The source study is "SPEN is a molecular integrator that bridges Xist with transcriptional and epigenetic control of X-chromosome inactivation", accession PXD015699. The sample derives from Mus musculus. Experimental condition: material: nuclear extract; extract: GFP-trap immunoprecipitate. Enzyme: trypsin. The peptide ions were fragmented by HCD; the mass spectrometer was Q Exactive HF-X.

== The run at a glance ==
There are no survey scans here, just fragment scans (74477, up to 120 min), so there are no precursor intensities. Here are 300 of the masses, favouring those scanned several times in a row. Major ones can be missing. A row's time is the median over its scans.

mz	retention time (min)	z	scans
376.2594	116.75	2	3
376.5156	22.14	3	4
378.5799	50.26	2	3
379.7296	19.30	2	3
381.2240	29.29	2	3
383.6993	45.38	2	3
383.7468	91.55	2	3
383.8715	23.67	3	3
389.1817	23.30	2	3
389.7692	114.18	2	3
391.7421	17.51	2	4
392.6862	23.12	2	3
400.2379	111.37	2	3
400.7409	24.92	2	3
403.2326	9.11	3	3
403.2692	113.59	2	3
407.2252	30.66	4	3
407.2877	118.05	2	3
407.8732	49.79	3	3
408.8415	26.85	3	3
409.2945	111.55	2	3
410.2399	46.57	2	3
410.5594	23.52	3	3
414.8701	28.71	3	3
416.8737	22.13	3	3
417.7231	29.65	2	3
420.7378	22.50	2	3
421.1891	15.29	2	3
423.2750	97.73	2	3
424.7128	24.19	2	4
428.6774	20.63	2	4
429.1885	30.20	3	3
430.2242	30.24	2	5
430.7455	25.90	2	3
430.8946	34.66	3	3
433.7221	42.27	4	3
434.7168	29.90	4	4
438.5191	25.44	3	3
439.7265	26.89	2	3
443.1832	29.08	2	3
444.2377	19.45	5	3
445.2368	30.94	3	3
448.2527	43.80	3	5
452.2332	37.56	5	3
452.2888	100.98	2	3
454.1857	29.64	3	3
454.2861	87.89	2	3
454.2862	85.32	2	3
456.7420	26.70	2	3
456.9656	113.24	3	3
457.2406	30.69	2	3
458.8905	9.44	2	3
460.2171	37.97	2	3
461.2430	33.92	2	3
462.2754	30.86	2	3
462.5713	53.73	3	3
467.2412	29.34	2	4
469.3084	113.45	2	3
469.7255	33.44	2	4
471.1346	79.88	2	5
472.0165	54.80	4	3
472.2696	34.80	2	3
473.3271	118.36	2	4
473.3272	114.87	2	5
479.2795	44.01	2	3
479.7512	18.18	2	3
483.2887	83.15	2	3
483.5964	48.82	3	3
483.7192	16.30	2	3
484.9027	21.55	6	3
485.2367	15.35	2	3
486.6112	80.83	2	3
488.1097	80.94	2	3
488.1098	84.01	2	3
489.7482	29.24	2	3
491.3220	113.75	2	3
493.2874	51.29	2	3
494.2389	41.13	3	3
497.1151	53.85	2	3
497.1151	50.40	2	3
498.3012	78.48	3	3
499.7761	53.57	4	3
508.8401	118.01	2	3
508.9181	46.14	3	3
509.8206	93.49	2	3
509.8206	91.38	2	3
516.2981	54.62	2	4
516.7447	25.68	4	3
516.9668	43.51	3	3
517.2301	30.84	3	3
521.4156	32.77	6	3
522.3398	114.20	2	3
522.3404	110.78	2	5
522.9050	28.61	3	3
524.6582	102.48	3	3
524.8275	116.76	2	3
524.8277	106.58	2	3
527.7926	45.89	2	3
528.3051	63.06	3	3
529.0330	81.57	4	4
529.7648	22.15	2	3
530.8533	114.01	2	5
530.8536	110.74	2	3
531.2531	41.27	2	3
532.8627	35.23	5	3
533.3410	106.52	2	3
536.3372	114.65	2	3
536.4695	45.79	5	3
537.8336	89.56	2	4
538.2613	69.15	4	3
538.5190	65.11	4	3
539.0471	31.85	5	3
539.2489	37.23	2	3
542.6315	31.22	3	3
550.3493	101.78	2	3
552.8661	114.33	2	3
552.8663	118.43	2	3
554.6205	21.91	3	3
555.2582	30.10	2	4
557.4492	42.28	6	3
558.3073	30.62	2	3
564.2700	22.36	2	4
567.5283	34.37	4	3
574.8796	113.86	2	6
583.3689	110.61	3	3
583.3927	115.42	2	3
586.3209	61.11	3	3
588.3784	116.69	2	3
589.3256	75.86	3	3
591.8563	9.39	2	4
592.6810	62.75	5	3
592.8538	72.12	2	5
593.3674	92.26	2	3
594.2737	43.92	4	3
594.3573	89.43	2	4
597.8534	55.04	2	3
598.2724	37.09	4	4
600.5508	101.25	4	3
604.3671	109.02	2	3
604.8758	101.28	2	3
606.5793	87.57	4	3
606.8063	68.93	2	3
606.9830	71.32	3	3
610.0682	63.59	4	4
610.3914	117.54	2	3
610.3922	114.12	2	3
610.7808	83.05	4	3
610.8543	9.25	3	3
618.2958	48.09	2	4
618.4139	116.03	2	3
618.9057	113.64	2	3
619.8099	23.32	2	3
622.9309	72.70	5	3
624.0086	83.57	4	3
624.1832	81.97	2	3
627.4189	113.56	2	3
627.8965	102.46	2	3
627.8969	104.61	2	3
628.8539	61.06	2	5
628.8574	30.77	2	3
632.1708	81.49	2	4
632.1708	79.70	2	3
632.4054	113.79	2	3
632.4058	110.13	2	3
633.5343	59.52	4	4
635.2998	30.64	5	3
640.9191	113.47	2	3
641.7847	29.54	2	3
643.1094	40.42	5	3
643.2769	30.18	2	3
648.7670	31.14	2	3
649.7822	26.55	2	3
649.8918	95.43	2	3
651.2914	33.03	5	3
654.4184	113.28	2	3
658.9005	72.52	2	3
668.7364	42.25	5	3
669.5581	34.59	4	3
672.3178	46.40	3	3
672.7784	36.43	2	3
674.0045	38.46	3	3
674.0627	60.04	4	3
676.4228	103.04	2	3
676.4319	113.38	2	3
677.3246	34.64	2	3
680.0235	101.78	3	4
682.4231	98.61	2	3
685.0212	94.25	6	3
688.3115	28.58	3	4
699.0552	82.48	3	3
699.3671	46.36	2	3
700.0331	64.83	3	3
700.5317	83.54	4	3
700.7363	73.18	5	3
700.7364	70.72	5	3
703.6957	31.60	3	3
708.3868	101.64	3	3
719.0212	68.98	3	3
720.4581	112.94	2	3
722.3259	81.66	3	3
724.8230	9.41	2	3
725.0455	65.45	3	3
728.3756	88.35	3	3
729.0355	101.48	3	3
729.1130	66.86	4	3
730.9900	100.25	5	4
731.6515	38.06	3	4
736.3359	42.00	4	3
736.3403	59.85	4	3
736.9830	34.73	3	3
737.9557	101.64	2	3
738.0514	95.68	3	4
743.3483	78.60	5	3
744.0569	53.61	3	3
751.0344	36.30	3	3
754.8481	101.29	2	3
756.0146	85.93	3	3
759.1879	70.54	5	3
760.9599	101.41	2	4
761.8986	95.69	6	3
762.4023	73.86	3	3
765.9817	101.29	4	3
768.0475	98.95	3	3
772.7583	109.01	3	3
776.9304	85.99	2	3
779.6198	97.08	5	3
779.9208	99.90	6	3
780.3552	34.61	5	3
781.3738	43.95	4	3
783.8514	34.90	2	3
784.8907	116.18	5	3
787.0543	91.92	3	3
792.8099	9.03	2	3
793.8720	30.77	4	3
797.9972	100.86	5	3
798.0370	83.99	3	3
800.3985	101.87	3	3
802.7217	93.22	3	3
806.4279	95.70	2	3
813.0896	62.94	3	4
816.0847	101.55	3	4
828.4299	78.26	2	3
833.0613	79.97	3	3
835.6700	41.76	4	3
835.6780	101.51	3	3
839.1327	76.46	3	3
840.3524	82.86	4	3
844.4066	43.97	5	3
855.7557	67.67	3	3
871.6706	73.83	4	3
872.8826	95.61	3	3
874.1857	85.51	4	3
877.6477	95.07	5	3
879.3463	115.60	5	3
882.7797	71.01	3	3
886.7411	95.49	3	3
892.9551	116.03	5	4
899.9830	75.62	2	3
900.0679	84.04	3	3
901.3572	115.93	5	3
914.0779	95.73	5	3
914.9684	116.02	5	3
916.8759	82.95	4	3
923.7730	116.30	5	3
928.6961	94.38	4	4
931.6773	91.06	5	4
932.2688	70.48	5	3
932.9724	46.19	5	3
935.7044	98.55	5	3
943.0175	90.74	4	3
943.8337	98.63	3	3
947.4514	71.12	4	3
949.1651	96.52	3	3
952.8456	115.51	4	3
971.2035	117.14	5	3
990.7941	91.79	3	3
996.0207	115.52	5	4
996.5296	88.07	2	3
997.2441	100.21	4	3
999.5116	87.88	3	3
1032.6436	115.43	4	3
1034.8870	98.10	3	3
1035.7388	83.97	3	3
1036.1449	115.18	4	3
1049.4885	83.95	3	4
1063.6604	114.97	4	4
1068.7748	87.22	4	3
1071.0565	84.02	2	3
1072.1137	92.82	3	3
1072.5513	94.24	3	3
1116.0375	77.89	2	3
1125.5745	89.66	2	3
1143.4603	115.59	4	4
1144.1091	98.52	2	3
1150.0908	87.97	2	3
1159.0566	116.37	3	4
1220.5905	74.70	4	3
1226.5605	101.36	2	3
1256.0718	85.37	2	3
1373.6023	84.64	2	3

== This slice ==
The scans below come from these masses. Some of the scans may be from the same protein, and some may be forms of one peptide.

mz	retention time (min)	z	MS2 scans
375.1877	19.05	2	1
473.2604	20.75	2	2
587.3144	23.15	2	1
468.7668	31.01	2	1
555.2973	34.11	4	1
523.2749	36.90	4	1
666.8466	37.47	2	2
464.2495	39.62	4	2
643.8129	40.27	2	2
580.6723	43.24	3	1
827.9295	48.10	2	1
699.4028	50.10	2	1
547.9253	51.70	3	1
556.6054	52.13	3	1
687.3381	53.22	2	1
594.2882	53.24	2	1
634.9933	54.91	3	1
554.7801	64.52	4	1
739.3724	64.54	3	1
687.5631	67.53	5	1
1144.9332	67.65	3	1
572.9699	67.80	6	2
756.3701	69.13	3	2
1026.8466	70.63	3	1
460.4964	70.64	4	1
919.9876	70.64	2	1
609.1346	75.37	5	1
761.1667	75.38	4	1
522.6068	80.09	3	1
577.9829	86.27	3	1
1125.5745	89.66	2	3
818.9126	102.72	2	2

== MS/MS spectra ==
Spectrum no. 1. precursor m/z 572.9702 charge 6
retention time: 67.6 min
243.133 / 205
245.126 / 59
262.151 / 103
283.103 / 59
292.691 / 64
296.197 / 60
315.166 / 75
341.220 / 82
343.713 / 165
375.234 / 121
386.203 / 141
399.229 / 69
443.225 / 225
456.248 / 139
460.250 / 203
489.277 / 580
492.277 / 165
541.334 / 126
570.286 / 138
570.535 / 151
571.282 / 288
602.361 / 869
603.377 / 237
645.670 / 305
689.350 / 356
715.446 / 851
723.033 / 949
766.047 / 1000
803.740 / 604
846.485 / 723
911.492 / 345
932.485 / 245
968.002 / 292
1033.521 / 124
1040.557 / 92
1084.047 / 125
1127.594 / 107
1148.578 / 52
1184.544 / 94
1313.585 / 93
Best match: LIKGEAGQNLLETMAHDRLSQSGHMLLNLSR
Match probability: 99%
Competing matches: none
Protein: E3 SUMO-protein ligase RanBP2 (Ranbp2, Q9ERU9)
Ions assigned: internal-LE 243.133, y2-NH3 245.126, y2 262.151, internal-KGE 315.166, internal-NLL 341.220, y3 375.234, internal-KGEA 386.203, b8^2+ 399.229, b9^2+ 456.248, y4 489.277, y8^2+ 492.277, b5 541.334, y5 602.361, y17^3+ 645.670, y18^3+ 689.350, y6 715.446, y19^3+ 723.033, y20^3+ 766.047, y21^3+ 803.740, y7 846.485, b9 911.492, y16^2+ 932.485, y17^2+ 968.002, y18^2+ 1033.521, y9 1040.557, y19^2+ 1084.047, y10 1127.594

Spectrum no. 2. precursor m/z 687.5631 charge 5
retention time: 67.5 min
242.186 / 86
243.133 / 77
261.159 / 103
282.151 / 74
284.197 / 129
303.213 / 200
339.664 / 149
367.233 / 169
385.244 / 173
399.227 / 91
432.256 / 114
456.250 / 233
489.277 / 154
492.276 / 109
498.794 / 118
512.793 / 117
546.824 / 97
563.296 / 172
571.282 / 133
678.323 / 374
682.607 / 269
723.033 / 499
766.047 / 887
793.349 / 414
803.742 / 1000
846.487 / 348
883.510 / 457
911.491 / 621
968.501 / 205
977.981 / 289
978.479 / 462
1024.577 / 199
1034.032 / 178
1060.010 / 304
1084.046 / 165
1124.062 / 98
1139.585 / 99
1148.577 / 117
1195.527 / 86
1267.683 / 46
Best match: LIKGEAGQNLLETMAHDRLSQSGHMLLNLSR at M+1
Match probability: 90%
Competing matches: none
Protein: E3 SUMO-protein ligase RanBP2 (Ranbp2, Q9ERU9)
Ions assigned: internal-IK 242.186, internal-LE 243.133, b8^2+ 399.227, b9^2+ 456.250, y4 489.277, y8^2+ 492.276, b10^2+ 512.793, y19^3+ 723.033, y20^3+ 766.047, y21^3+ 803.742, y7 846.487, b9 911.491, b10 1024.577, y19^2+ 1084.046, y20^2+ 1148.577

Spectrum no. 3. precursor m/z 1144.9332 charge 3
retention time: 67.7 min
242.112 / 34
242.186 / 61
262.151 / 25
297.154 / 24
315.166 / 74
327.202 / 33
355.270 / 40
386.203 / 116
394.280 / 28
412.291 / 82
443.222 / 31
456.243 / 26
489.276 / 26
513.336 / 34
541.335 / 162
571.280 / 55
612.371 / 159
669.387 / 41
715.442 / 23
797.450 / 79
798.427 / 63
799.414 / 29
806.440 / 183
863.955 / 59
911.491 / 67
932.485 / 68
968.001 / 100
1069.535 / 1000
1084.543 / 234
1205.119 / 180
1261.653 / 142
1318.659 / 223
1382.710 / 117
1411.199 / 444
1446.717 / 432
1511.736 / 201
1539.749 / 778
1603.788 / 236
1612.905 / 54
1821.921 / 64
The same neutral mass as scan 1, at another charge and at about the same time. Shared peaks include that scan's b5, b9, b9^2+, y2, y4, y6, y16^2+ and y17^2+.
Best match: LIKGEAGQNLLETMAHDRLSQSGHMLLNLSR
Match probability: 99%
Competing matches: none
Protein: E3 SUMO-protein ligase RanBP2 (Ranbp2, Q9ERU9)
Ions assigned: internal-IK 242.186, y2 262.151, internal-KGE-H2O 297.154, internal-KGE 315.166, b3 355.270, internal-KGEA 386.203, b4-H2O 394.280, b4 412.291, b9^2+ 456.243, y4 489.276, a5 513.336, b5 541.335, b6 612.371, b7 669.387, y6 715.442, b8 797.450, y14^2+ 806.440, y15^2+ 863.955, b9 911.491, y16^2+ 932.485, y17^2+ 968.001, y29^3+ 1069.535, y21^2+ 1205.119, y22^2+ 1261.653, y23^2+ 1318.659, y24^2+ 1382.710, y25^2+ 1411.199, y26^2+ 1446.717, y28^2+ 1539.749, y29^2+ 1603.788, b17 1821.921

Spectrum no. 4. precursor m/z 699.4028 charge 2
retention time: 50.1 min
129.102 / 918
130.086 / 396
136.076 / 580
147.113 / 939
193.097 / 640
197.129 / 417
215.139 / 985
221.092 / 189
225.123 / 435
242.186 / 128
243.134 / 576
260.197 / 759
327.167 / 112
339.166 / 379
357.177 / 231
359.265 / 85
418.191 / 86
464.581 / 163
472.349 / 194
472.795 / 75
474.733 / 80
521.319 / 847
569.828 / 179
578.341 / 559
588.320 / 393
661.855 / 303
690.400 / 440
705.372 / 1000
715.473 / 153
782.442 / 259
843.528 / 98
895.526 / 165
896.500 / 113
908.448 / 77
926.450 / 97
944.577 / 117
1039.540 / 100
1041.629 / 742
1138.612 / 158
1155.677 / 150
Best match: ELNPTQKDLVLK
Match probability: 99%
Competing matches: none
Protein: E3 SUMO-protein ligase RanBP2 (Ranbp2, Q9ERU9)
Ions assigned: y1-H2O 129.102, y1-NH3 130.086, y1 147.113, a2 215.139, b2-H2O 225.123, y2-H2O 242.186, b2 243.134, y2 260.197, internal-PTQ 327.167, b3-H2O 339.166, b3 357.177, y3 359.265, y4 472.349, y8^2+ 472.795, y9^2+ 521.319, y10-NH3^2+ 569.828, y10^2+ 578.341, precursor-H2O^2+ 690.400, y6 715.473, y7 843.528, b8-H2O 908.448, b8 926.450, y8 944.577, b9 1039.540, y9 1041.629, b10 1138.612, y10 1155.677

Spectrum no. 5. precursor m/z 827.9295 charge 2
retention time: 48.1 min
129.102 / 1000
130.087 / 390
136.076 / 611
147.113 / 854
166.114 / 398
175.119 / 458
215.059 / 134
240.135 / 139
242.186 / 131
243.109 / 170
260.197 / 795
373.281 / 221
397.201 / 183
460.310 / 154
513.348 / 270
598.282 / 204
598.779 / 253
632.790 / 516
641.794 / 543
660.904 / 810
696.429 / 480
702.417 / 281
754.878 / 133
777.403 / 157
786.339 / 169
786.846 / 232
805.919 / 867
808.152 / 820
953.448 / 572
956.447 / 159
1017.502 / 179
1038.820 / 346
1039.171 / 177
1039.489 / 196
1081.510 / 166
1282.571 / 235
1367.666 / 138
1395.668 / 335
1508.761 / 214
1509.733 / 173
Best match: TPPRWAEDQNSLLK
Match probability: 99%
Competing matches: none
Protein: E3 SUMO-protein ligase RanBP2 (Ranbp2, Q9ERU9)
Ions assigned: y1-H2O 129.102, y1-NH3 130.087, y1 147.113, y2-H2O 242.186, internal-QN 243.109, y2 260.197, y3 373.281, y4 460.310, b10^2+ 598.282, b10^2+ isotope 598.779, b11-H2O^2+ 632.790, b11^2+ 641.794, y6 702.417, b13^2+ 754.878, y13^2+ 777.403, b8 953.448, y9 1017.502, b9 1081.510, b11 1282.571, a12 1367.666, b12 1395.668, b13 1508.761

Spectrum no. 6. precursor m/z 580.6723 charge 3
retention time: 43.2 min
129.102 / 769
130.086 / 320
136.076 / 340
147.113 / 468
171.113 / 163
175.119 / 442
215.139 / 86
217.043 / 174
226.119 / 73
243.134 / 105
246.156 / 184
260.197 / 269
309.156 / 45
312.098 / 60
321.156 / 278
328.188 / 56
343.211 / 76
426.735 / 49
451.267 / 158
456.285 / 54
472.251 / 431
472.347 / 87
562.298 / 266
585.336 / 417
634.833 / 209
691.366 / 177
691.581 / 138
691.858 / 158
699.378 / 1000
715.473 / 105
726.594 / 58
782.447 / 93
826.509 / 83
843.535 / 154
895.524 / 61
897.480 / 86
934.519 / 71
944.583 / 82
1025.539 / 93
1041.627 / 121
Compared with scan 4, the neutral mass is about 342.20 Da heavier. Shared peaks include scan 4's y1, y2, y4, y6, y7, y8 and y9. Moved by the same mass: scan 4's b2 to 585.336 (b5 here), b3 to 699.378 (b6 here).
Best match: RSVELNPTQKDLVLK
Match probability: 99%
Competing matches: none
Protein: E3 SUMO-protein ligase RanBP2 (Ranbp2, Q9ERU9)
Ions assigned: y1-H2O 129.102, y1-NH3 130.086, y1 147.113, internal-EL-CO 215.139, internal-EL 243.134, y2 260.197, internal-DLV 328.188, b3 343.211, internal-KDLV 456.285, b4 472.251, y4 472.347, b5 585.336, b11^2+ 634.833, b6 699.378, y6 715.473, y7-NH3 826.509, y7 843.535, b8 897.480, y8 944.583, b9 1025.539, y9 1041.627

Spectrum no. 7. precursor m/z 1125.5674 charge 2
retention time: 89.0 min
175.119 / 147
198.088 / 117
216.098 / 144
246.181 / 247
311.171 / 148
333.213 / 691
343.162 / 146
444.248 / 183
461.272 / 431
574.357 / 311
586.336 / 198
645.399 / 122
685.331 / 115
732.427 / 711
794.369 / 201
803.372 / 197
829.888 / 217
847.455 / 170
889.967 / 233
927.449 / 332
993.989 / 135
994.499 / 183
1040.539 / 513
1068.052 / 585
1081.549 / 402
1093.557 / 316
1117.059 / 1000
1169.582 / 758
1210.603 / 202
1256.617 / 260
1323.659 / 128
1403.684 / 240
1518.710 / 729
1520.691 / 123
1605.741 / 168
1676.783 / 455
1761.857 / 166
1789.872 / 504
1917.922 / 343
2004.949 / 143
Best match: DVQEGRELLESFDSALQSVK
Match probability: 99%
Competing matches: none
Protein: E3 SUMO-protein ligase RanBP2 (Ranbp2, Q9ERU9)
Ions assigned: internal-QS-H2O 198.088, internal-QS 216.098, y2 246.181, y3 333.213, b3 343.162, y4-NH3 444.248, y4 461.272, y5 574.357, y6 645.399, b6 685.331, y7 732.427, b14-H2O^2+ 794.369, b14^2+ 803.372, b15-H2O^2+ 829.888, y8 847.455, y16^2+ 889.967, b8 927.449, b18-H2O^2+ 993.989, b18-H2O^2+ isotope 994.499, b9 1040.539, y19^2+ 1068.052, y10 1081.549, precursor-NH3^2+ 1117.059, b10 1169.582, y11 1210.603, b11 1256.617, b12 1403.684, b13 1518.710, b14 1605.741, b15 1676.783, a16 1761.857, b16 1789.872, b17 1917.922, b18 2004.949

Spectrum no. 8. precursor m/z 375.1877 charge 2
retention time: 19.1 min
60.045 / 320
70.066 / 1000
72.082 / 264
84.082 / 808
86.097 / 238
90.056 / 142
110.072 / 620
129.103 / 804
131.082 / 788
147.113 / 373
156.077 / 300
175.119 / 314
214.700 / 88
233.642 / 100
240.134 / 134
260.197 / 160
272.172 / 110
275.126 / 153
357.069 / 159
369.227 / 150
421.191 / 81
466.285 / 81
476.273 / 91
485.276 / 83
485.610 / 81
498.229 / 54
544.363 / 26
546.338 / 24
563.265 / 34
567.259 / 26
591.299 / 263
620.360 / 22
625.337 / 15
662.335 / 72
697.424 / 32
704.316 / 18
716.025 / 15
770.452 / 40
Best match: SADSELK
Match probability: 99%
Competing matches: none
Protein: E3 SUMO-protein ligase RanBP2 (Ranbp2, Q9ERU9) (or a close relative)
Ions assigned: a1 60.045, immonium K-NH3 84.082, immonium L/I 86.097, y1-H2O 129.103, a2 131.082, y1 147.113, y2 260.197, y4 476.273, y5 591.299, y6 662.335

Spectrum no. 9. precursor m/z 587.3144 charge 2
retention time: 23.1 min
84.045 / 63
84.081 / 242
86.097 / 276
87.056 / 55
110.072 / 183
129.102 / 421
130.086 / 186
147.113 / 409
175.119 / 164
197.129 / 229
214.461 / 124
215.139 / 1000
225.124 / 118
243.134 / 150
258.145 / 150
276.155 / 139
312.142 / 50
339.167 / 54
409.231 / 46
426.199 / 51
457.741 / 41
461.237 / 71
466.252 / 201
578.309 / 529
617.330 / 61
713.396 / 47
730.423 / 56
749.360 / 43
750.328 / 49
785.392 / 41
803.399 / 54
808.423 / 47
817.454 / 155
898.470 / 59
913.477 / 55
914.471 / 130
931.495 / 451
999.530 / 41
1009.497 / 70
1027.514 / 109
Best match: EINSLRGQEK
Match probability: 99%
Competing matches: none
Protein: E3 SUMO-protein ligase RanBP2 (Ranbp2, Q9ERU9)
Ions assigned: immonium E-H2O 84.045, immonium K-NH3 84.081, immonium L/I 86.097, immonium N 87.056, y1-H2O 129.102, y1-NH3 130.086, y1 147.113, a2 215.139, b2-H2O 225.124, b2 243.134, y2-H2O 258.145, y2 276.155, b3-H2O 339.167, y7^2+ 409.231, b4-H2O 426.199, y8-NH3^2+ 457.741, y4 461.237, y8^2+ 466.252, precursor-H2O^2+ 578.309, y5 617.330, b6 713.396, y6 730.423, y7 817.454, b8 898.470, y8-H2O 913.477, y8-NH3 914.471, y8 931.495, b9-H2O 1009.497, b9 1027.514

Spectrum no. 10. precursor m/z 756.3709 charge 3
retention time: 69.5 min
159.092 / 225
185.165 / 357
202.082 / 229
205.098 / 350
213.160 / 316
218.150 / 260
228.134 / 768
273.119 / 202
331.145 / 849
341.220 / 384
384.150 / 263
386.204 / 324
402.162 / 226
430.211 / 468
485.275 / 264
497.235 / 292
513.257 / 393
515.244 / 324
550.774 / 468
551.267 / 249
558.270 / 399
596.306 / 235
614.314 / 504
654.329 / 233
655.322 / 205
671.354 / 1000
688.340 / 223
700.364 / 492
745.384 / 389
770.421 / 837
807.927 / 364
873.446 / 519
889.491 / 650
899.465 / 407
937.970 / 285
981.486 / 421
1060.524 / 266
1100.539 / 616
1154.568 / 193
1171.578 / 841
Best match: FGTSEMSKPFRIGFEGMFAK
Match probability: 90%
Competing matches: none
Protein: E3 SUMO-protein ligase RanBP2 (Ranbp2, Q9ERU9)
Ions assigned: b2 205.098, y2 218.150, y18^3+ 688.340, y12^2+ 700.364, y14^2+ 807.927, y15^2+ 873.446, y16^2+ 937.970, y17^2+ 981.486, y19^2+ 1060.524

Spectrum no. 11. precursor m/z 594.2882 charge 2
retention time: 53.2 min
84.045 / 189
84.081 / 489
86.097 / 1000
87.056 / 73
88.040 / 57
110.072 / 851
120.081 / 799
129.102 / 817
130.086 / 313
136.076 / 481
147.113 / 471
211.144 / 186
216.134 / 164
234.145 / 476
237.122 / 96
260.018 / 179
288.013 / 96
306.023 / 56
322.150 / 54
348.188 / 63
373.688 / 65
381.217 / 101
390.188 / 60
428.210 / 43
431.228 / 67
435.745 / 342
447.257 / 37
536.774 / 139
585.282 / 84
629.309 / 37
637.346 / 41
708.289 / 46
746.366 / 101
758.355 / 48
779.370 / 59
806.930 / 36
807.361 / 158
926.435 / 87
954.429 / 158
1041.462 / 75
Best match: DSDFRSVFSK
Match probability: 98%
Competing matches: none
Protein: E3 SUMO-protein ligase RanBP2 (Ranbp2, Q9ERU9)
Ions assigned: immonium K-NH3 84.081, a1 88.040, immonium F 120.081, y1-H2O 129.102, y1-NH3 130.086, y1 147.113, y2-H2O 216.134, y2 234.145, y3 381.217, y7^2+ 435.745, y9^2+ 536.774, precursor-H2O^2+ 585.282, b6 708.289, a7 779.370, b7 807.361, a8 926.435, b8 954.429, b9 1041.462

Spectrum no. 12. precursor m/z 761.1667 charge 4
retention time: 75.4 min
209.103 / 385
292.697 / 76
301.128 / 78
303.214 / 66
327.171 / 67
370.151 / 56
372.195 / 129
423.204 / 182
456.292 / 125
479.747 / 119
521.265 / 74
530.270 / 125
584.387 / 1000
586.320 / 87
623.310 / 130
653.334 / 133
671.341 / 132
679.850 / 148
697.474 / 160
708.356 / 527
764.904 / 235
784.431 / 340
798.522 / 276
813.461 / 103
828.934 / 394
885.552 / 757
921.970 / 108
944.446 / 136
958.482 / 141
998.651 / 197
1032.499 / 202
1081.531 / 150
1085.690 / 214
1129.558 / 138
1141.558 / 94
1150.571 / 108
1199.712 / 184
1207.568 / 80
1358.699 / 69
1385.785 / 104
Best match: AHNGSLQHLTWLGLQWNSLSTLPAIRK
Match probability: 99%
Competing matches: none
Protein: E3 SUMO-protein ligase RanBP2 (Ranbp2, Q9ERU9)
Ions assigned: b2 209.103, y5^2+ 292.697, internal-WN 301.128, y2 303.214, b8^2+ 423.204, b9^2+ 479.747, b10-H2O^2+ 521.265, b10^2+ 530.270, y5 584.387, b11^2+ 623.310, b12-NH3^2+ 671.341, b12^2+ 679.850, y6 697.474, b14^2+ 764.904, y7 798.522, b15^2+ 828.934, y8 885.552, b16^2+ 921.970, b9 958.482, y11 1199.712, b12 1358.699, y12 1385.785

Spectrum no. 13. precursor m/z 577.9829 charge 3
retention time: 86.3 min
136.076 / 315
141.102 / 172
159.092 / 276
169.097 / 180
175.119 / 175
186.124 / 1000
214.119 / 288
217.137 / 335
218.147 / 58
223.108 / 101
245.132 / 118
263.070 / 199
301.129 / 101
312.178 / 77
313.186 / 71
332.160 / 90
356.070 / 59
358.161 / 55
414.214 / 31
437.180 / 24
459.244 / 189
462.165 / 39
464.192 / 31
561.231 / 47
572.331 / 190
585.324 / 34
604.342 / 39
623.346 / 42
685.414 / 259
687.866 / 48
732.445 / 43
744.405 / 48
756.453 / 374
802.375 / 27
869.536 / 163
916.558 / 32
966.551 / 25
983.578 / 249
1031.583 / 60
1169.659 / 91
Best match: NVVSYWNLALIFHR
Match probability: 99%
Competing matches: none
Protein: E3 SUMO-protein ligase RanBP2 (Ranbp2, Q9ERU9)
Ions assigned: immonium Y 136.076, immonium W 159.092, y1 175.119, a2 186.124, b2 214.119, internal-WN 301.129, y2 312.178, b3 313.186, internal-WNL 414.214, internal-SYW 437.180, y3 459.244, internal-YWN 464.192, y4 572.331, y5 685.414, y6 756.453, y7 869.536, y8-NH3 966.551, y8 983.578, y9 1169.659

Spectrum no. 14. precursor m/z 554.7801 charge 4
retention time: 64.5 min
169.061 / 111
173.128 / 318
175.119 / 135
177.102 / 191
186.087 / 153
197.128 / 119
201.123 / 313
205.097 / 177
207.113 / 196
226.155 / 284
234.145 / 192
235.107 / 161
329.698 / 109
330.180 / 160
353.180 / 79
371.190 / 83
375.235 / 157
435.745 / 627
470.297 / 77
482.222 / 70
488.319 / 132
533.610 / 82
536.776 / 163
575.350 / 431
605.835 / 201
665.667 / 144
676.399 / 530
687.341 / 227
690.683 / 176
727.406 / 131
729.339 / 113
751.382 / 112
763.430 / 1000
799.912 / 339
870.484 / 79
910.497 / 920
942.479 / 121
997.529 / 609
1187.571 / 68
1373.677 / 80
Relative to scan 11, the neutral mass is about 1028.53 Da heavier. The peaks in common include scan 11's y2, y7^2+ and y9^2+.
Best match: FGQGDLPKSVDSDFRSVFSK
Match probability: 90%
Competing matches: none
Protein: E3 SUMO-protein ligase RanBP2 (Ranbp2, Q9ERU9)
Ions assigned: a2 177.102, b2 205.097, y2 234.145, y7^2+ 435.745, y14^3+ 533.610, y9^2+ 536.776, y12^2+ 687.341, y13^2+ 751.382, y14^2+ 799.912, y7 870.484, y17^2+ 942.479, y10 1187.571, y12 1373.677

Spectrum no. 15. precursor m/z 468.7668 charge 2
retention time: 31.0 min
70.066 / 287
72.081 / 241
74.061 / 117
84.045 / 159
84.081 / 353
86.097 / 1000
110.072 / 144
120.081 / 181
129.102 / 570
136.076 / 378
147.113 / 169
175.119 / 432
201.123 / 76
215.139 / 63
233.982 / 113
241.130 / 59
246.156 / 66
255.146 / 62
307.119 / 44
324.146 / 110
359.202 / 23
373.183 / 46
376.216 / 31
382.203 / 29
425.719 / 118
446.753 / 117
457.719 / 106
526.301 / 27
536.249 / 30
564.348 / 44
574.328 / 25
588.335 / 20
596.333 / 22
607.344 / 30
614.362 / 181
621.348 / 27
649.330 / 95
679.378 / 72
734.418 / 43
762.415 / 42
Best match: TRDYLIR
Match probability: 99%
Competing matches: none
Protein: E3 SUMO-protein ligase RanBP2 (Ranbp2, Q9ERU9)
Ions assigned: a1 74.061, immonium L/I 86.097, immonium Y 136.076, y1 175.119, b2-NH3 241.130, b3 373.183, b4 536.249, y4 564.348, b5 649.330, y5 679.378, a6 734.418, b6 762.415

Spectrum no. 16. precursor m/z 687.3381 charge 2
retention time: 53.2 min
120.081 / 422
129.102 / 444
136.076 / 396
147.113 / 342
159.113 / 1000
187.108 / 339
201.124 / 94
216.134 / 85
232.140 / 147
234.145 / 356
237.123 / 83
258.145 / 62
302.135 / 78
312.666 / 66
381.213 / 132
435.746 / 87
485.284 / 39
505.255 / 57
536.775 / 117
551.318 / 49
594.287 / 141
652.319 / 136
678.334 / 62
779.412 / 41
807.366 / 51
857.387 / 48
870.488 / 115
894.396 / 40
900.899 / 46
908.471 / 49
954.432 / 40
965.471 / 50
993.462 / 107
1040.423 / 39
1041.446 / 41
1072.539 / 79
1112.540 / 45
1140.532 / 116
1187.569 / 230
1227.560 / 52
Compared with scan 11, the neutral mass is about 186.10 Da heavier. Shared peaks include that scan's y1, y2, y3, y7^2+ and y9^2+. Shifted by that mass: scan 11's b6 to 894.396 (b8 here), b7 to 993.462 (b9 here), b8 to 1140.532 (b10 here), b9 to 1227.560 (b11 here).
Best match: SVDSDFRSVFSK
Match probability: 99%
Competing matches: none
Protein: E3 SUMO-protein ligase RanBP2 (Ranbp2, Q9ERU9)
Ions assigned: immonium F 120.081, y1-H2O 129.102, y1 147.113, a2 159.113, b2 187.108, y2-H2O 216.134, y2 234.145, b3 302.135, y3 381.213, y7^2+ 435.746, y9^2+ 536.775, y10^2+ 594.287, precursor-H2O^2+ 678.334, b7 807.366, y7 870.488, b8 894.396, a9 965.471, b9 993.462, y9 1072.539, a10 1112.540, b10 1140.532, y10 1187.569, b11 1227.560

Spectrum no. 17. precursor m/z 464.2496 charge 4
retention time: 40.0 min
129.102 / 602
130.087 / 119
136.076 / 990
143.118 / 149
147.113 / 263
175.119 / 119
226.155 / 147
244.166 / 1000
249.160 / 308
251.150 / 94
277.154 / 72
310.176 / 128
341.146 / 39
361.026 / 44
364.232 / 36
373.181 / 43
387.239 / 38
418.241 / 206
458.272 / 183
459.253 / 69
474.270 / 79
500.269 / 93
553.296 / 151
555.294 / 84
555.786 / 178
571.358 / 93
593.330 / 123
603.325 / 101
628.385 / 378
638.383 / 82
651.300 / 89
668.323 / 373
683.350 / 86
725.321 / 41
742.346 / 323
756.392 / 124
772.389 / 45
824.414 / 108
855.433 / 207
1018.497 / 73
Best match: KYISTYINVQERDPK
Match probability: 90%
Competing matches: none
Protein: E3 SUMO-protein ligase RanBP2 (Ranbp2, Q9ERU9)
Ions assigned: y1-H2O 129.102, y1-NH3 130.087, immonium Y 136.076, y1 147.113, y2-H2O 226.155, y2 244.166, b3-H2O 387.239, b4-H2O 474.270, b5 593.330, b6 756.392, y6 772.389

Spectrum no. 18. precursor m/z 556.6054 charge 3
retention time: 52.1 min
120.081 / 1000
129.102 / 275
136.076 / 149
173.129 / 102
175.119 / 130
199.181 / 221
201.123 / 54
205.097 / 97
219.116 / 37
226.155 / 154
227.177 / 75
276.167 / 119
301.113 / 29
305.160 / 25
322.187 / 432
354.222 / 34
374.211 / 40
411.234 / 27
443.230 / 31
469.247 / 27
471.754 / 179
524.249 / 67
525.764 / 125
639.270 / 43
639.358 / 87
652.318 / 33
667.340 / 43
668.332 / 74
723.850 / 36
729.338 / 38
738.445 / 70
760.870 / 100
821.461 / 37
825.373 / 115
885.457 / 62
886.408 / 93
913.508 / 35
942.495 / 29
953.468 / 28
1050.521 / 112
Compared with scan 14, this peptide measures about 548.30 Da lighter. Shared peaks include that scan's b2. Shifted by that mass, divided by the ion's charge: scan 14's y7 to 322.187 (y2 here), y10 to 639.270 (y5 here), y12 to 825.373 (y7 here), y14^2+ to 525.764 (y9^2+ here), y17^2+ to 668.332 (y12^2+ here).
Best match: FGQGDLPKSVDSDFR
Match probability: 99%
Competing matches: none
Protein: E3 SUMO-protein ligase RanBP2 (Ranbp2, Q9ERU9)
Ions assigned: immonium F 120.081, y1 175.119, b2 205.097, internal-PK 226.155, internal-QGD 301.113, a3 305.160, y2 322.187, y4 524.249, y9^2+ 525.764, y5 639.270, y12^2+ 668.332, y13-NH3^2+ 723.850, y14^2+ 760.870, y7 825.373, y8 953.468, y9 1050.521

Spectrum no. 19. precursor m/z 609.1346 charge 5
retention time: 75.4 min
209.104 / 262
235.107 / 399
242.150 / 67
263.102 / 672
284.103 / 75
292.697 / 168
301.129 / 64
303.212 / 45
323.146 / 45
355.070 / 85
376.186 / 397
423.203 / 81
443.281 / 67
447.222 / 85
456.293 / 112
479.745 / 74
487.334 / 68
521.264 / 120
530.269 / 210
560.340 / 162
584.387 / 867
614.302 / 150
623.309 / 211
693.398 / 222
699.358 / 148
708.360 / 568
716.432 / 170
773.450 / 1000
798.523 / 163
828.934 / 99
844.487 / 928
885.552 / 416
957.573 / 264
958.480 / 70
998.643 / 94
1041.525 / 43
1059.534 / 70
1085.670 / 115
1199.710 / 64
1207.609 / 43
Same neutral mass as scan 12, at another charge and at about the same time. Recurring here: scan 12's b11^2+, b15^2+, y2, y5, y5^2+, y7, y8 and y11.
Best match: AHNGSLQHLTWLGLQWNSLSTLPAIRK
Match probability: 99%
Competing matches: none
Protein: E3 SUMO-protein ligase RanBP2 (Ranbp2, Q9ERU9)
Ions assigned: b2 209.104, internal-LQ 242.150, y5^2+ 292.697, internal-WN 301.129, y2 303.212, b3 323.146, b8^2+ 423.203, y8^2+ 443.281, b9^2+ 479.745, y4 487.334, b10-H2O^2+ 521.264, b10^2+ 530.269, y5 584.387, b11-H2O^2+ 614.302, b11^2+ 623.309, y12^2+ 693.398, b13-H2O^2+ 699.358, b13^2+ 708.360, y7 798.523, b15^2+ 828.934, y8 885.552, b9 958.480, y9 998.643, b10-H2O 1041.525, b10 1059.534, y10 1085.670, y11 1199.710

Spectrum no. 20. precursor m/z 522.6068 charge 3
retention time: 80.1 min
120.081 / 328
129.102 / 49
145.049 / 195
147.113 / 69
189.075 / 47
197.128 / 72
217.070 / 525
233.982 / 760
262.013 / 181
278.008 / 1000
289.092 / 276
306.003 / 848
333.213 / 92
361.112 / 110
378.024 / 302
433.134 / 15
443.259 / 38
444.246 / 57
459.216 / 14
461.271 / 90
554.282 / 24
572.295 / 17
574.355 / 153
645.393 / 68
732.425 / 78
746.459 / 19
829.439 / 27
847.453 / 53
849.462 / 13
Compared with scan 7, this peptide measures about 684.32 Da lighter. Shared peaks include scan 7's y3, y4, y5, y6, y7 and y8. Moved by the same mass: scan 7's b11 to 572.295 (b5 here).
Best match: ELLESFDSALQSVK
Match probability: 99%
Competing matches: none
Protein: E3 SUMO-protein ligase RanBP2 (Ranbp2, Q9ERU9)
Ions assigned: immonium F 120.081, y1-H2O 129.102, y1 147.113, y3 333.213, y4-H2O 443.259, y4-NH3 444.246, y4 461.271, b5-H2O 554.282, b5 572.295, y5 574.355, y6 645.393, y7 732.425, y8-H2O 829.439, y8 847.453

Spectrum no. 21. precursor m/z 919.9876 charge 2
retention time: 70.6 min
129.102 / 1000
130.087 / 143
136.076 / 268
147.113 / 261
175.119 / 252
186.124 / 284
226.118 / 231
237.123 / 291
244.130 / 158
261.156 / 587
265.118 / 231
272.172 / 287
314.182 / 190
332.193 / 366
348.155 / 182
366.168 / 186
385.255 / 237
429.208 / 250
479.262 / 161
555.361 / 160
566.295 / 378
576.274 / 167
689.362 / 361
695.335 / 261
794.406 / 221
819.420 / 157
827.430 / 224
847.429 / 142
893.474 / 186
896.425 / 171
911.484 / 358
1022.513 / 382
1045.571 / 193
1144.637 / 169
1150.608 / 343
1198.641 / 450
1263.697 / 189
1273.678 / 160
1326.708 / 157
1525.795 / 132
Best match: GKQDFLKEVVESFANK
Match probability: 99%
Competing matches: none
Protein: E3 SUMO-protein ligase RanBP2 (Ranbp2, Q9ERU9)
Ions assigned: y1-H2O 129.102, y1-NH3 130.087, y1 147.113, b2 186.124, y2-NH3 244.130, y2 261.156, b3 314.182, y3 332.193, b4 429.208, y4 479.262, y5 566.295, b5 576.274, b6 689.362, y6 695.335, y7 794.406, y14^2+ 827.430, y8 893.474, precursor-NH3^2+ 911.484, y9 1022.513, b9 1045.571, b10 1144.637, y10 1150.608, y11 1263.697, b11 1273.678, y13 1525.795

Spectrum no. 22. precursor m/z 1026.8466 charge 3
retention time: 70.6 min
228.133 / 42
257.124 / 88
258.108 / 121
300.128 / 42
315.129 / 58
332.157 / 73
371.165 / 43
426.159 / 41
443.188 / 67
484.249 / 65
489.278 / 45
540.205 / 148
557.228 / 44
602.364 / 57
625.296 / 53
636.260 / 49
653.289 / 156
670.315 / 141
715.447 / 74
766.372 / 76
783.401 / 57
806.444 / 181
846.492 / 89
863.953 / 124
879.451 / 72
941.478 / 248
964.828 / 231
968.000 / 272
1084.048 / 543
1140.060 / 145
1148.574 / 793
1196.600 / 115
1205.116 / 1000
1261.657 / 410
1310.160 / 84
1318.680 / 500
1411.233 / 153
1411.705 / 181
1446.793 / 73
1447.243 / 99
Compared with scan 1, this peptide measures about 354.26 Da lighter. The peaks in common include that scan's y4, y5, y6, y7, y17^2+ and y19^2+. Shifted by that mass: scan 1's b9 to 557.228 (b6 here).
Best match: GEAGQNLLETMAHDRLSQSGHMLLNLSR
Match probability: 99%
Competing matches: none
Protein: E3 SUMO-protein ligase RanBP2 (Ranbp2, Q9ERU9)
Ions assigned: internal-NL 228.133, internal-AGQ 257.124, b3 258.108, internal-GQN 300.128, b4 315.129, b5-NH3 426.159, b5 443.188, y4 489.278, b6-NH3 540.205, b6 557.228, y5 602.364, b7-NH3 653.289, b7 670.315, y6 715.447, b8-NH3 766.372, b8 783.401, y14^2+ 806.444, y7 846.492, y15^2+ 863.953, y26^3+ 964.828, y17^2+ 968.000, y19^2+ 1084.048, y20-NH3^2+ 1140.060, y20^2+ 1148.574, y21-NH3^2+ 1196.600, y21^2+ 1205.116, y22^2+ 1261.657, y23-NH3^2+ 1310.160, y23^2+ 1318.680, y25^2+ 1411.233

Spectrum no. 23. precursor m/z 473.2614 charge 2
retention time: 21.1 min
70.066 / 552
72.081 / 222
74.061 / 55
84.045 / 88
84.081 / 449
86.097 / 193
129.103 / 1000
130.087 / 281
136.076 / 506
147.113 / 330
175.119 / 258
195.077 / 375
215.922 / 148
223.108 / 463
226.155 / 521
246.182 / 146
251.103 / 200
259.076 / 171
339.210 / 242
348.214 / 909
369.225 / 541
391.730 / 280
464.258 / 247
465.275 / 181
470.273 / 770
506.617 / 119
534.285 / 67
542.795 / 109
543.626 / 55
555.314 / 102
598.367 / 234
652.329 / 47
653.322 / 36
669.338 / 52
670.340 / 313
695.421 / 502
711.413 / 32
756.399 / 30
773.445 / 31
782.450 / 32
Best match: YSPKTPPR
Match probability: 99%
Competing matches: none
Protein: E3 SUMO-protein ligase RanBP2 (Ranbp2, Q9ERU9)
Ions assigned: immonium P 70.066, immonium T 74.061, immonium K-NH3 84.081, immonium Y 136.076, y1 175.119, a2 223.108, internal-PK 226.155, b2 251.103, y6-H2O^2+ 339.210, y6^2+ 348.214, y3 369.225, y7^2+ 391.730, precursor-H2O^2+ 464.258, y4 470.273, y5 598.367, y6 695.421, y7 782.450

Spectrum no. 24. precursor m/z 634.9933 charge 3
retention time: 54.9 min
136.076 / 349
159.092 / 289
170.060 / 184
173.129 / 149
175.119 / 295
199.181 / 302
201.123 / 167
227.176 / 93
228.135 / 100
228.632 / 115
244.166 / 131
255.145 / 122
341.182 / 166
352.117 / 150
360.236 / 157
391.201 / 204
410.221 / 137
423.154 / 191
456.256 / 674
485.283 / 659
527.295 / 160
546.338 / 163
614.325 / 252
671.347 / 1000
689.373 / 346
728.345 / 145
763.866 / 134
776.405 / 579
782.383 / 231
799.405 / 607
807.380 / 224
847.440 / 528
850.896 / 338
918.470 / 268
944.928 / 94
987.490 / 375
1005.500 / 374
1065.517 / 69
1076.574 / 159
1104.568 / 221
Best match: ADVERYIASVQGSAPSPR
Match probability: 99%
Competing matches: none
Protein: E3 SUMO-protein ligase RanBP2 (Ranbp2, Q9ERU9)
Ions assigned: immonium Y 136.076, y1 175.119, internal-VQ 228.135, y4^2+ 228.632, y2-NH3 255.145, y8-H2O^2+ 391.201, y4 456.256, y5 527.295, y6 614.325, y7 671.347, y8-NH3 782.383, y8 799.405, b8 918.470, b9-H2O 987.490, b9 1005.500, a10 1076.574, b10 1104.568

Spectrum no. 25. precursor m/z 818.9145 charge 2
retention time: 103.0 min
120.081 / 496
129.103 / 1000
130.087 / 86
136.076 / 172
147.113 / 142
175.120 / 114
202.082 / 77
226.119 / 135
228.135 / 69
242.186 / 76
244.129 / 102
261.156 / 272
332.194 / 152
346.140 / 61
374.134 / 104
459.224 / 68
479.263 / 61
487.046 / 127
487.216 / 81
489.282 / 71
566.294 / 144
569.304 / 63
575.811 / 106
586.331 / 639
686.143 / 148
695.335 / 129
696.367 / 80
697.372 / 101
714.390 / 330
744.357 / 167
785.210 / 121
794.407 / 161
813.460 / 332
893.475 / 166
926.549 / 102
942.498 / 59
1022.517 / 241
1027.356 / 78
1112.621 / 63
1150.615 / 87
Compared with scan 21, the neutral mass is about 202.15 Da lighter. The peaks in common include that scan's y3, y4, y5, y6, y7, y8, y9 and y10. Moved by the same mass: scan 21's b5 to 374.134 (b3 here), b6 to 487.216 (b4 here), b10 to 942.498 (b8 here).
Best match: (pyro)-QDFLKEVVESFANK
Match probability: 99%
Competing matches: none
Protein: E3 SUMO-protein ligase RanBP2 (Ranbp2, Q9ERU9)
Ions assigned: immonium F 120.081, y1-H2O 129.103, y1-NH3 130.087, y1 147.113, internal-LK 242.186, y2-NH3 244.129, y2 261.156, y3 332.194, a3 346.140, b3 374.134, a4 459.224, y4 479.263, b4 487.216, y5 566.294, y10^2+ 575.811, y6 695.335, y12-NH3^2+ 697.372, b6 744.357, y7 794.407, y8 893.475, b8 942.498, y9 1022.517, y10 1150.615

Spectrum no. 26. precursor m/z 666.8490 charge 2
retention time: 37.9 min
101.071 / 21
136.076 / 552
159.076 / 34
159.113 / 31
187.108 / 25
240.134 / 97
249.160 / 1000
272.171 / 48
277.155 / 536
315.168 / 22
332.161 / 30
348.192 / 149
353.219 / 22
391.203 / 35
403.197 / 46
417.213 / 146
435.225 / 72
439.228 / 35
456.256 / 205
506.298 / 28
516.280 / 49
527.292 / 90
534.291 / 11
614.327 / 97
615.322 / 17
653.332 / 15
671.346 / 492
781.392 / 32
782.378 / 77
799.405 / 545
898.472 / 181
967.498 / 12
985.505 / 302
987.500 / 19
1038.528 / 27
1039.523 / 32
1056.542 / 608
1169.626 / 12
Relative to scan 24, this peptide measures about 570.27 Da lighter. Shared peaks include that scan's y4, y5, y6, y7 and y8. Moved by the same mass: scan 24's b8 to 348.192 (b3 here), b9 to 435.225 (b4 here), b10 to 534.291 (b5 here).
Best match: YIASVQGSAPSPR
Match probability: 99%
Competing matches: none
Protein: E3 SUMO-protein ligase RanBP2 (Ranbp2, Q9ERU9)
Ions assigned: immonium Q 101.071, immonium Y 136.076, internal-AS 159.076, internal-SV-CO 159.113, internal-SV 187.108, a2 249.160, y2 272.171, b2 277.155, internal-SVQ 315.168, b3 348.192, y8-H2O^2+ 391.203, b4-H2O 417.213, b4 435.225, y4-NH3 439.228, y4 456.256, a5 506.298, b5-H2O 516.280, y5 527.292, b5 534.291, y6 614.327, y7-H2O 653.332, y7 671.346, y8-H2O 781.392, y8-NH3 782.378, y8 799.405, y9 898.472, y10-H2O 967.498, y10 985.505, y11-H2O 1038.528, y11-NH3 1039.523, y11 1056.542, y12 1169.626

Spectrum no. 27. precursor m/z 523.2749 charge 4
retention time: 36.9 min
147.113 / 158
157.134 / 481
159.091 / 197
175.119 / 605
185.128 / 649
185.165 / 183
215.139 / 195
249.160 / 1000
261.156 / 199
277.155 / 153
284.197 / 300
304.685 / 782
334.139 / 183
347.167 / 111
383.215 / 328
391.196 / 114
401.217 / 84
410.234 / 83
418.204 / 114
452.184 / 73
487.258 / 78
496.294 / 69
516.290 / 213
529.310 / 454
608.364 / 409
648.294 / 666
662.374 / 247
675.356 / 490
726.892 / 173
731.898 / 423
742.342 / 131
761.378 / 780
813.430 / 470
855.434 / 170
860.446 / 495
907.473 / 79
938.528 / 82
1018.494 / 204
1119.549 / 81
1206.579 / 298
Best match: YISTYINVQERDPKAHR
Match probability: 99%
Competing matches: none
Protein: E3 SUMO-protein ligase RanBP2 (Ranbp2, Q9ERU9)
Ions assigned: y1 175.119, a2 249.160, b2 277.155, y5^2+ 304.685, y3 383.215, y5 608.364, y11^2+ 675.356, y12^2+ 731.898, y13^2+ 813.430, y15^2+ 907.473
Likely interfering peptide: ALVIQESER (2+), giving b2 185.128, b3 284.197, y3 391.196, y5 648.294, y6 761.378, y7 860.446

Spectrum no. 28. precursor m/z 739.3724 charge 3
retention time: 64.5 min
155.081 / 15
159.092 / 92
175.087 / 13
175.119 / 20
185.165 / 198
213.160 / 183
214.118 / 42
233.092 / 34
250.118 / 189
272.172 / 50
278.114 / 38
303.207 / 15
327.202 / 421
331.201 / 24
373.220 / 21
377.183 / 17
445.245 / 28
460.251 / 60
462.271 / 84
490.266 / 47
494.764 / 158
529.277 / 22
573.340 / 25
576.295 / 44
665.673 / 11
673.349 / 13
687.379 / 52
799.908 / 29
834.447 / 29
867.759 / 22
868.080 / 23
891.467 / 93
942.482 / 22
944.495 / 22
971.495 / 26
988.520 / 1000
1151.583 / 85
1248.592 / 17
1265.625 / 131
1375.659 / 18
Best match: FGQGDLPKSVDSDFRSVFSK
Match probability: 60%
Competing matches: none
Protein: E3 SUMO-protein ligase RanBP2 (Ranbp2, Q9ERU9), if the peptide is right
Ions assigned: y4-H2O 462.271, y14^2+ 799.908, y17^2+ 942.482
Likely interfering peptide: LVNYPGFNISTPR (2+), giving y1 175.119, b2 213.160, y2 272.172, b3 327.202, y3 373.220, y4 460.251, b4 490.266, y5 573.340, y6 687.379, y7 834.447, y8 891.467, y9 988.520, y10 1151.583, y11 1265.625

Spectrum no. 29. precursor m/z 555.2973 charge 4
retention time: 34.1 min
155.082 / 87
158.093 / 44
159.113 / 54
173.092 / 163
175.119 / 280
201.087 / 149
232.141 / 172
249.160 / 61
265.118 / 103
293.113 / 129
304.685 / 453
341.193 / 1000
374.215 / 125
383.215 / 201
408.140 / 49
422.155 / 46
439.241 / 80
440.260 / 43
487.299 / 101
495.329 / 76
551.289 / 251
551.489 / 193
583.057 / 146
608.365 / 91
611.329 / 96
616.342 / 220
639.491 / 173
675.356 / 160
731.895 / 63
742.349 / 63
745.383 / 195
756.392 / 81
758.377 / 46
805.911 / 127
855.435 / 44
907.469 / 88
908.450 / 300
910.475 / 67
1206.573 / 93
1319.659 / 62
Relative to scan 27, this peptide measures about 128.09 Da heavier. Recurring here: scan 27's y1, y3, y5, y5^2+, y11^2+, y12^2+ and y15^2+.
Best match: KYISTYINVQERDPKAHR
Match probability: 90%
Competing matches: none
Protein: E3 SUMO-protein ligase RanBP2 (Ranbp2, Q9ERU9)
Ions assigned: y1-NH3 158.093, y1 175.119, y5^2+ 304.685, y3 383.215, y5 608.365, y11^2+ 675.356, y12^2+ 731.895, b6 756.392, b13^2+ 805.911, y14-NH3^2+ 855.435, y15^2+ 907.469

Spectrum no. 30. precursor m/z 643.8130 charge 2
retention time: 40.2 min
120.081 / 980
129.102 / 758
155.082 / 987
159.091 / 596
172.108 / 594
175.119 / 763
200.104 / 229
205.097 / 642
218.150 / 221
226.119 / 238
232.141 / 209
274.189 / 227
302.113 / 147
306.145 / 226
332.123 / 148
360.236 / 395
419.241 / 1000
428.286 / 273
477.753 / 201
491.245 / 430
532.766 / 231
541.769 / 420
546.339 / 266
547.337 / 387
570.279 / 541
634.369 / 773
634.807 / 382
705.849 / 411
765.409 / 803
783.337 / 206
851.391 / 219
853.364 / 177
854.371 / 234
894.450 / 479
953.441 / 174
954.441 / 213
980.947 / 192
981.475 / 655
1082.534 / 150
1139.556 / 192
Compared with scan 10, this peptide measures about 980.48 Da lighter. The peaks in common include that scan's b2. Shifted by that mass, divided by the ion's charge: scan 10's y17^2+ to 491.245 (y8^2+ here), y19^2+ to 570.279 (y10^2+ here).
Best match: FGTSEMSKPFR
Match probability: 99%
Competing matches: none
Protein: E3 SUMO-protein ligase RanBP2 (Ranbp2, Q9ERU9)
Ions assigned: immonium F 120.081, y1 175.119, b2 205.097, b3 306.145, y3 419.241, y8^2+ 491.245, y9-H2O^2+ 532.766, y9^2+ 541.769, y4 547.337, y10^2+ 570.279, y5 634.369, precursor-H2O^2+ 634.807, y6 765.409, y7 894.450, y8 981.475, y9 1082.534, y10 1139.556

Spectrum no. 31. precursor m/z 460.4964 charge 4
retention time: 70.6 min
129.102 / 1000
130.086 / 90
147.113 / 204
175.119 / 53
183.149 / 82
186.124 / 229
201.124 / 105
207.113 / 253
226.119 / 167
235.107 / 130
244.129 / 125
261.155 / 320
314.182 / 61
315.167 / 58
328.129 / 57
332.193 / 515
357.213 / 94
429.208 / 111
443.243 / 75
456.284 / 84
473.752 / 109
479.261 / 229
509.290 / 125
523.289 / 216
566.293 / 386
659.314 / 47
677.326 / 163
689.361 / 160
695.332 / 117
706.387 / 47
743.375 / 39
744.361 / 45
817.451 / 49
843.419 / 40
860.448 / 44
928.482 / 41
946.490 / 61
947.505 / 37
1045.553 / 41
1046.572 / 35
Same neutral mass as scan 21, in a different charge state and at about the same time. The peaks in common include that scan's b4, b6, y1, y2, y3, y4, y5 and y6.
Best match: GKQDFLKEVVESFANK
Match probability: 99%
Competing matches: none
Protein: E3 SUMO-protein ligase RanBP2 (Ranbp2, Q9ERU9)
Ions assigned: y1-H2O 129.102, y1-NH3 130.086, y1 147.113, b2 186.124, internal-SF-CO 207.113, internal-SF 235.107, y2-NH3 244.129, y2 261.155, b3 314.182, y3-NH3 315.167, y3 332.193, internal-KEV 357.213, b4 429.208, internal-KEVV 456.284, b8^2+ 473.752, y4 479.261, b9^2+ 523.289, y5 566.293, y6-H2O 677.326, b6 689.361, y6 695.332, b7 817.451, b8-H2O 928.482, b8 946.490

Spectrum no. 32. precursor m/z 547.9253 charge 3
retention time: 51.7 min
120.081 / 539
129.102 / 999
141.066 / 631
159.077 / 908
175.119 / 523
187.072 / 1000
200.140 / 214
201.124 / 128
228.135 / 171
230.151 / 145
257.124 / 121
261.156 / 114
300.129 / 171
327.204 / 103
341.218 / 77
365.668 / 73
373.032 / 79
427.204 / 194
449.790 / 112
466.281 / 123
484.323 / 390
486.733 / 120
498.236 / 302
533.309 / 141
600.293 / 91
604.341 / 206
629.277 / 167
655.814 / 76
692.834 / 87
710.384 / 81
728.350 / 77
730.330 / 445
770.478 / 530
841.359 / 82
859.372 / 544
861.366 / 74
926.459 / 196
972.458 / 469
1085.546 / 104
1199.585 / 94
Compared with scan 22, this peptide measures about 1436.76 Da lighter. Shifted by that mass, divided by the ion's charge: that scan's y19^2+ to 365.668 (y6^2+ here), y21^2+ to 486.733 (y8^2+ here), y23^2+ to 600.293 (y10^2+ here), y25^2+ to 692.834 (y12^2+ here).
Best match: GEAGQNLLETMAHDR
Match probability: 99%
Competing matches: none
Protein: E3 SUMO-protein ligase RanBP2 (Ranbp2, Q9ERU9)
Ions assigned: a2 159.077, y1 175.119, b2 187.072, internal-NL-CO 200.140, internal-NL 228.135, internal-AGQ 257.124, internal-GQN 300.129, internal-NLL 341.218, y6^2+ 365.668, y3 427.204, y8^2+ 486.733, y4 498.236, y10^2+ 600.293, y5 629.277, y11-NH3^2+ 655.814, y12^2+ 692.834, y13^2+ 728.350, y6 730.330, y7-H2O 841.359, y7 859.372, y8 972.458, y9 1085.546, y10 1199.585

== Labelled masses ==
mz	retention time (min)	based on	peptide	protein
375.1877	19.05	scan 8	SADSELK	Ranbp2 (or a close relative)
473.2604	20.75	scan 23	YSPKTPPR	Ranbp2
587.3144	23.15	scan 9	EINSLRGQEK	Ranbp2
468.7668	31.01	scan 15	TRDYLIR	Ranbp2
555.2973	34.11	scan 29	KYISTYINVQERDPKAHR	Ranbp2
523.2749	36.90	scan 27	YISTYINVQERDPKAHR	Ranbp2
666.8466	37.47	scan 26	YIASVQGSAPSPR	Ranbp2
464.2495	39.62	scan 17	KYISTYINVQERDPK	Ranbp2
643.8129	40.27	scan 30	FGTSEMSKPFR	Ranbp2
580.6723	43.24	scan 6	RSVELNPTQKDLVLK	Ranbp2
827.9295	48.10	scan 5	TPPRWAEDQNSLLK	Ranbp2
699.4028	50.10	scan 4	ELNPTQKDLVLK	Ranbp2
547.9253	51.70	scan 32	GEAGQNLLETMAHDR	Ranbp2
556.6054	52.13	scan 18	FGQGDLPKSVDSDFR	Ranbp2
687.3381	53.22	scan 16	SVDSDFRSVFSK	Ranbp2
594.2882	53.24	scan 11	DSDFRSVFSK	Ranbp2
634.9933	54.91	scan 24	ADVERYIASVQGSAPSPR	Ranbp2
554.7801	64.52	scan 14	FGQGDLPKSVDSDFRSVFSK	Ranbp2
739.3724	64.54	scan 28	FGQGDLPKSVDSDFRSVFSK (uncertain)	Ranbp2, if the peptide is right
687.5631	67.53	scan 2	LIKGEAGQNLLETMAHDRLSQSGHMLLNLSR at M+1	Ranbp2
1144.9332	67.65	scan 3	LIKGEAGQNLLETMAHDRLSQSGHMLLNLSR	Ranbp2
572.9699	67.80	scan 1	LIKGEAGQNLLETMAHDRLSQSGHMLLNLSR	Ranbp2
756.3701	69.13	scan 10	FGTSEMSKPFRIGFEGMFAK	Ranbp2
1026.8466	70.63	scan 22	GEAGQNLLETMAHDRLSQSGHMLLNLSR	Ranbp2
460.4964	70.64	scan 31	GKQDFLKEVVESFANK	Ranbp2
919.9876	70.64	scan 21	GKQDFLKEVVESFANK	Ranbp2
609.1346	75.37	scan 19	AHNGSLQHLTWLGLQWNSLSTLPAIRK	Ranbp2
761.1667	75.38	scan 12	AHNGSLQHLTWLGLQWNSLSTLPAIRK	Ranbp2
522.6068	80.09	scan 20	ELLESFDSALQSVK	Ranbp2
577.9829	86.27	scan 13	NVVSYWNLALIFHR	Ranbp2
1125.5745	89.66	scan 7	DVQEGRELLESFDSALQSVK	Ranbp2
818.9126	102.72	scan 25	(pyro)-QDFLKEVVESFANK	Ranbp2

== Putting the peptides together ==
- Scans 1, 2, 3, 4, 5, 6, 7, 8, 9, 10, 11, 12, 13, 14, 15, 16, 17, 18, 19, 20, 21, 22, 23, 24, 25, 26, 27, 29, 30, 31 and 32: 27 peptides of E3 SUMO-protein ligase RanBP2 (Ranbp2, Q9ERU9). These scans cover residues 6-23, 47-64, 85-99, 251-270, 333-379, 429-455, 558-567, 676-689, 714-720, 770-776, 795-812, 1449-1468 and 1538-1557 of its 3053 residues. 1 of the peptides could also come from a close relative. Scan 28 may belong here too.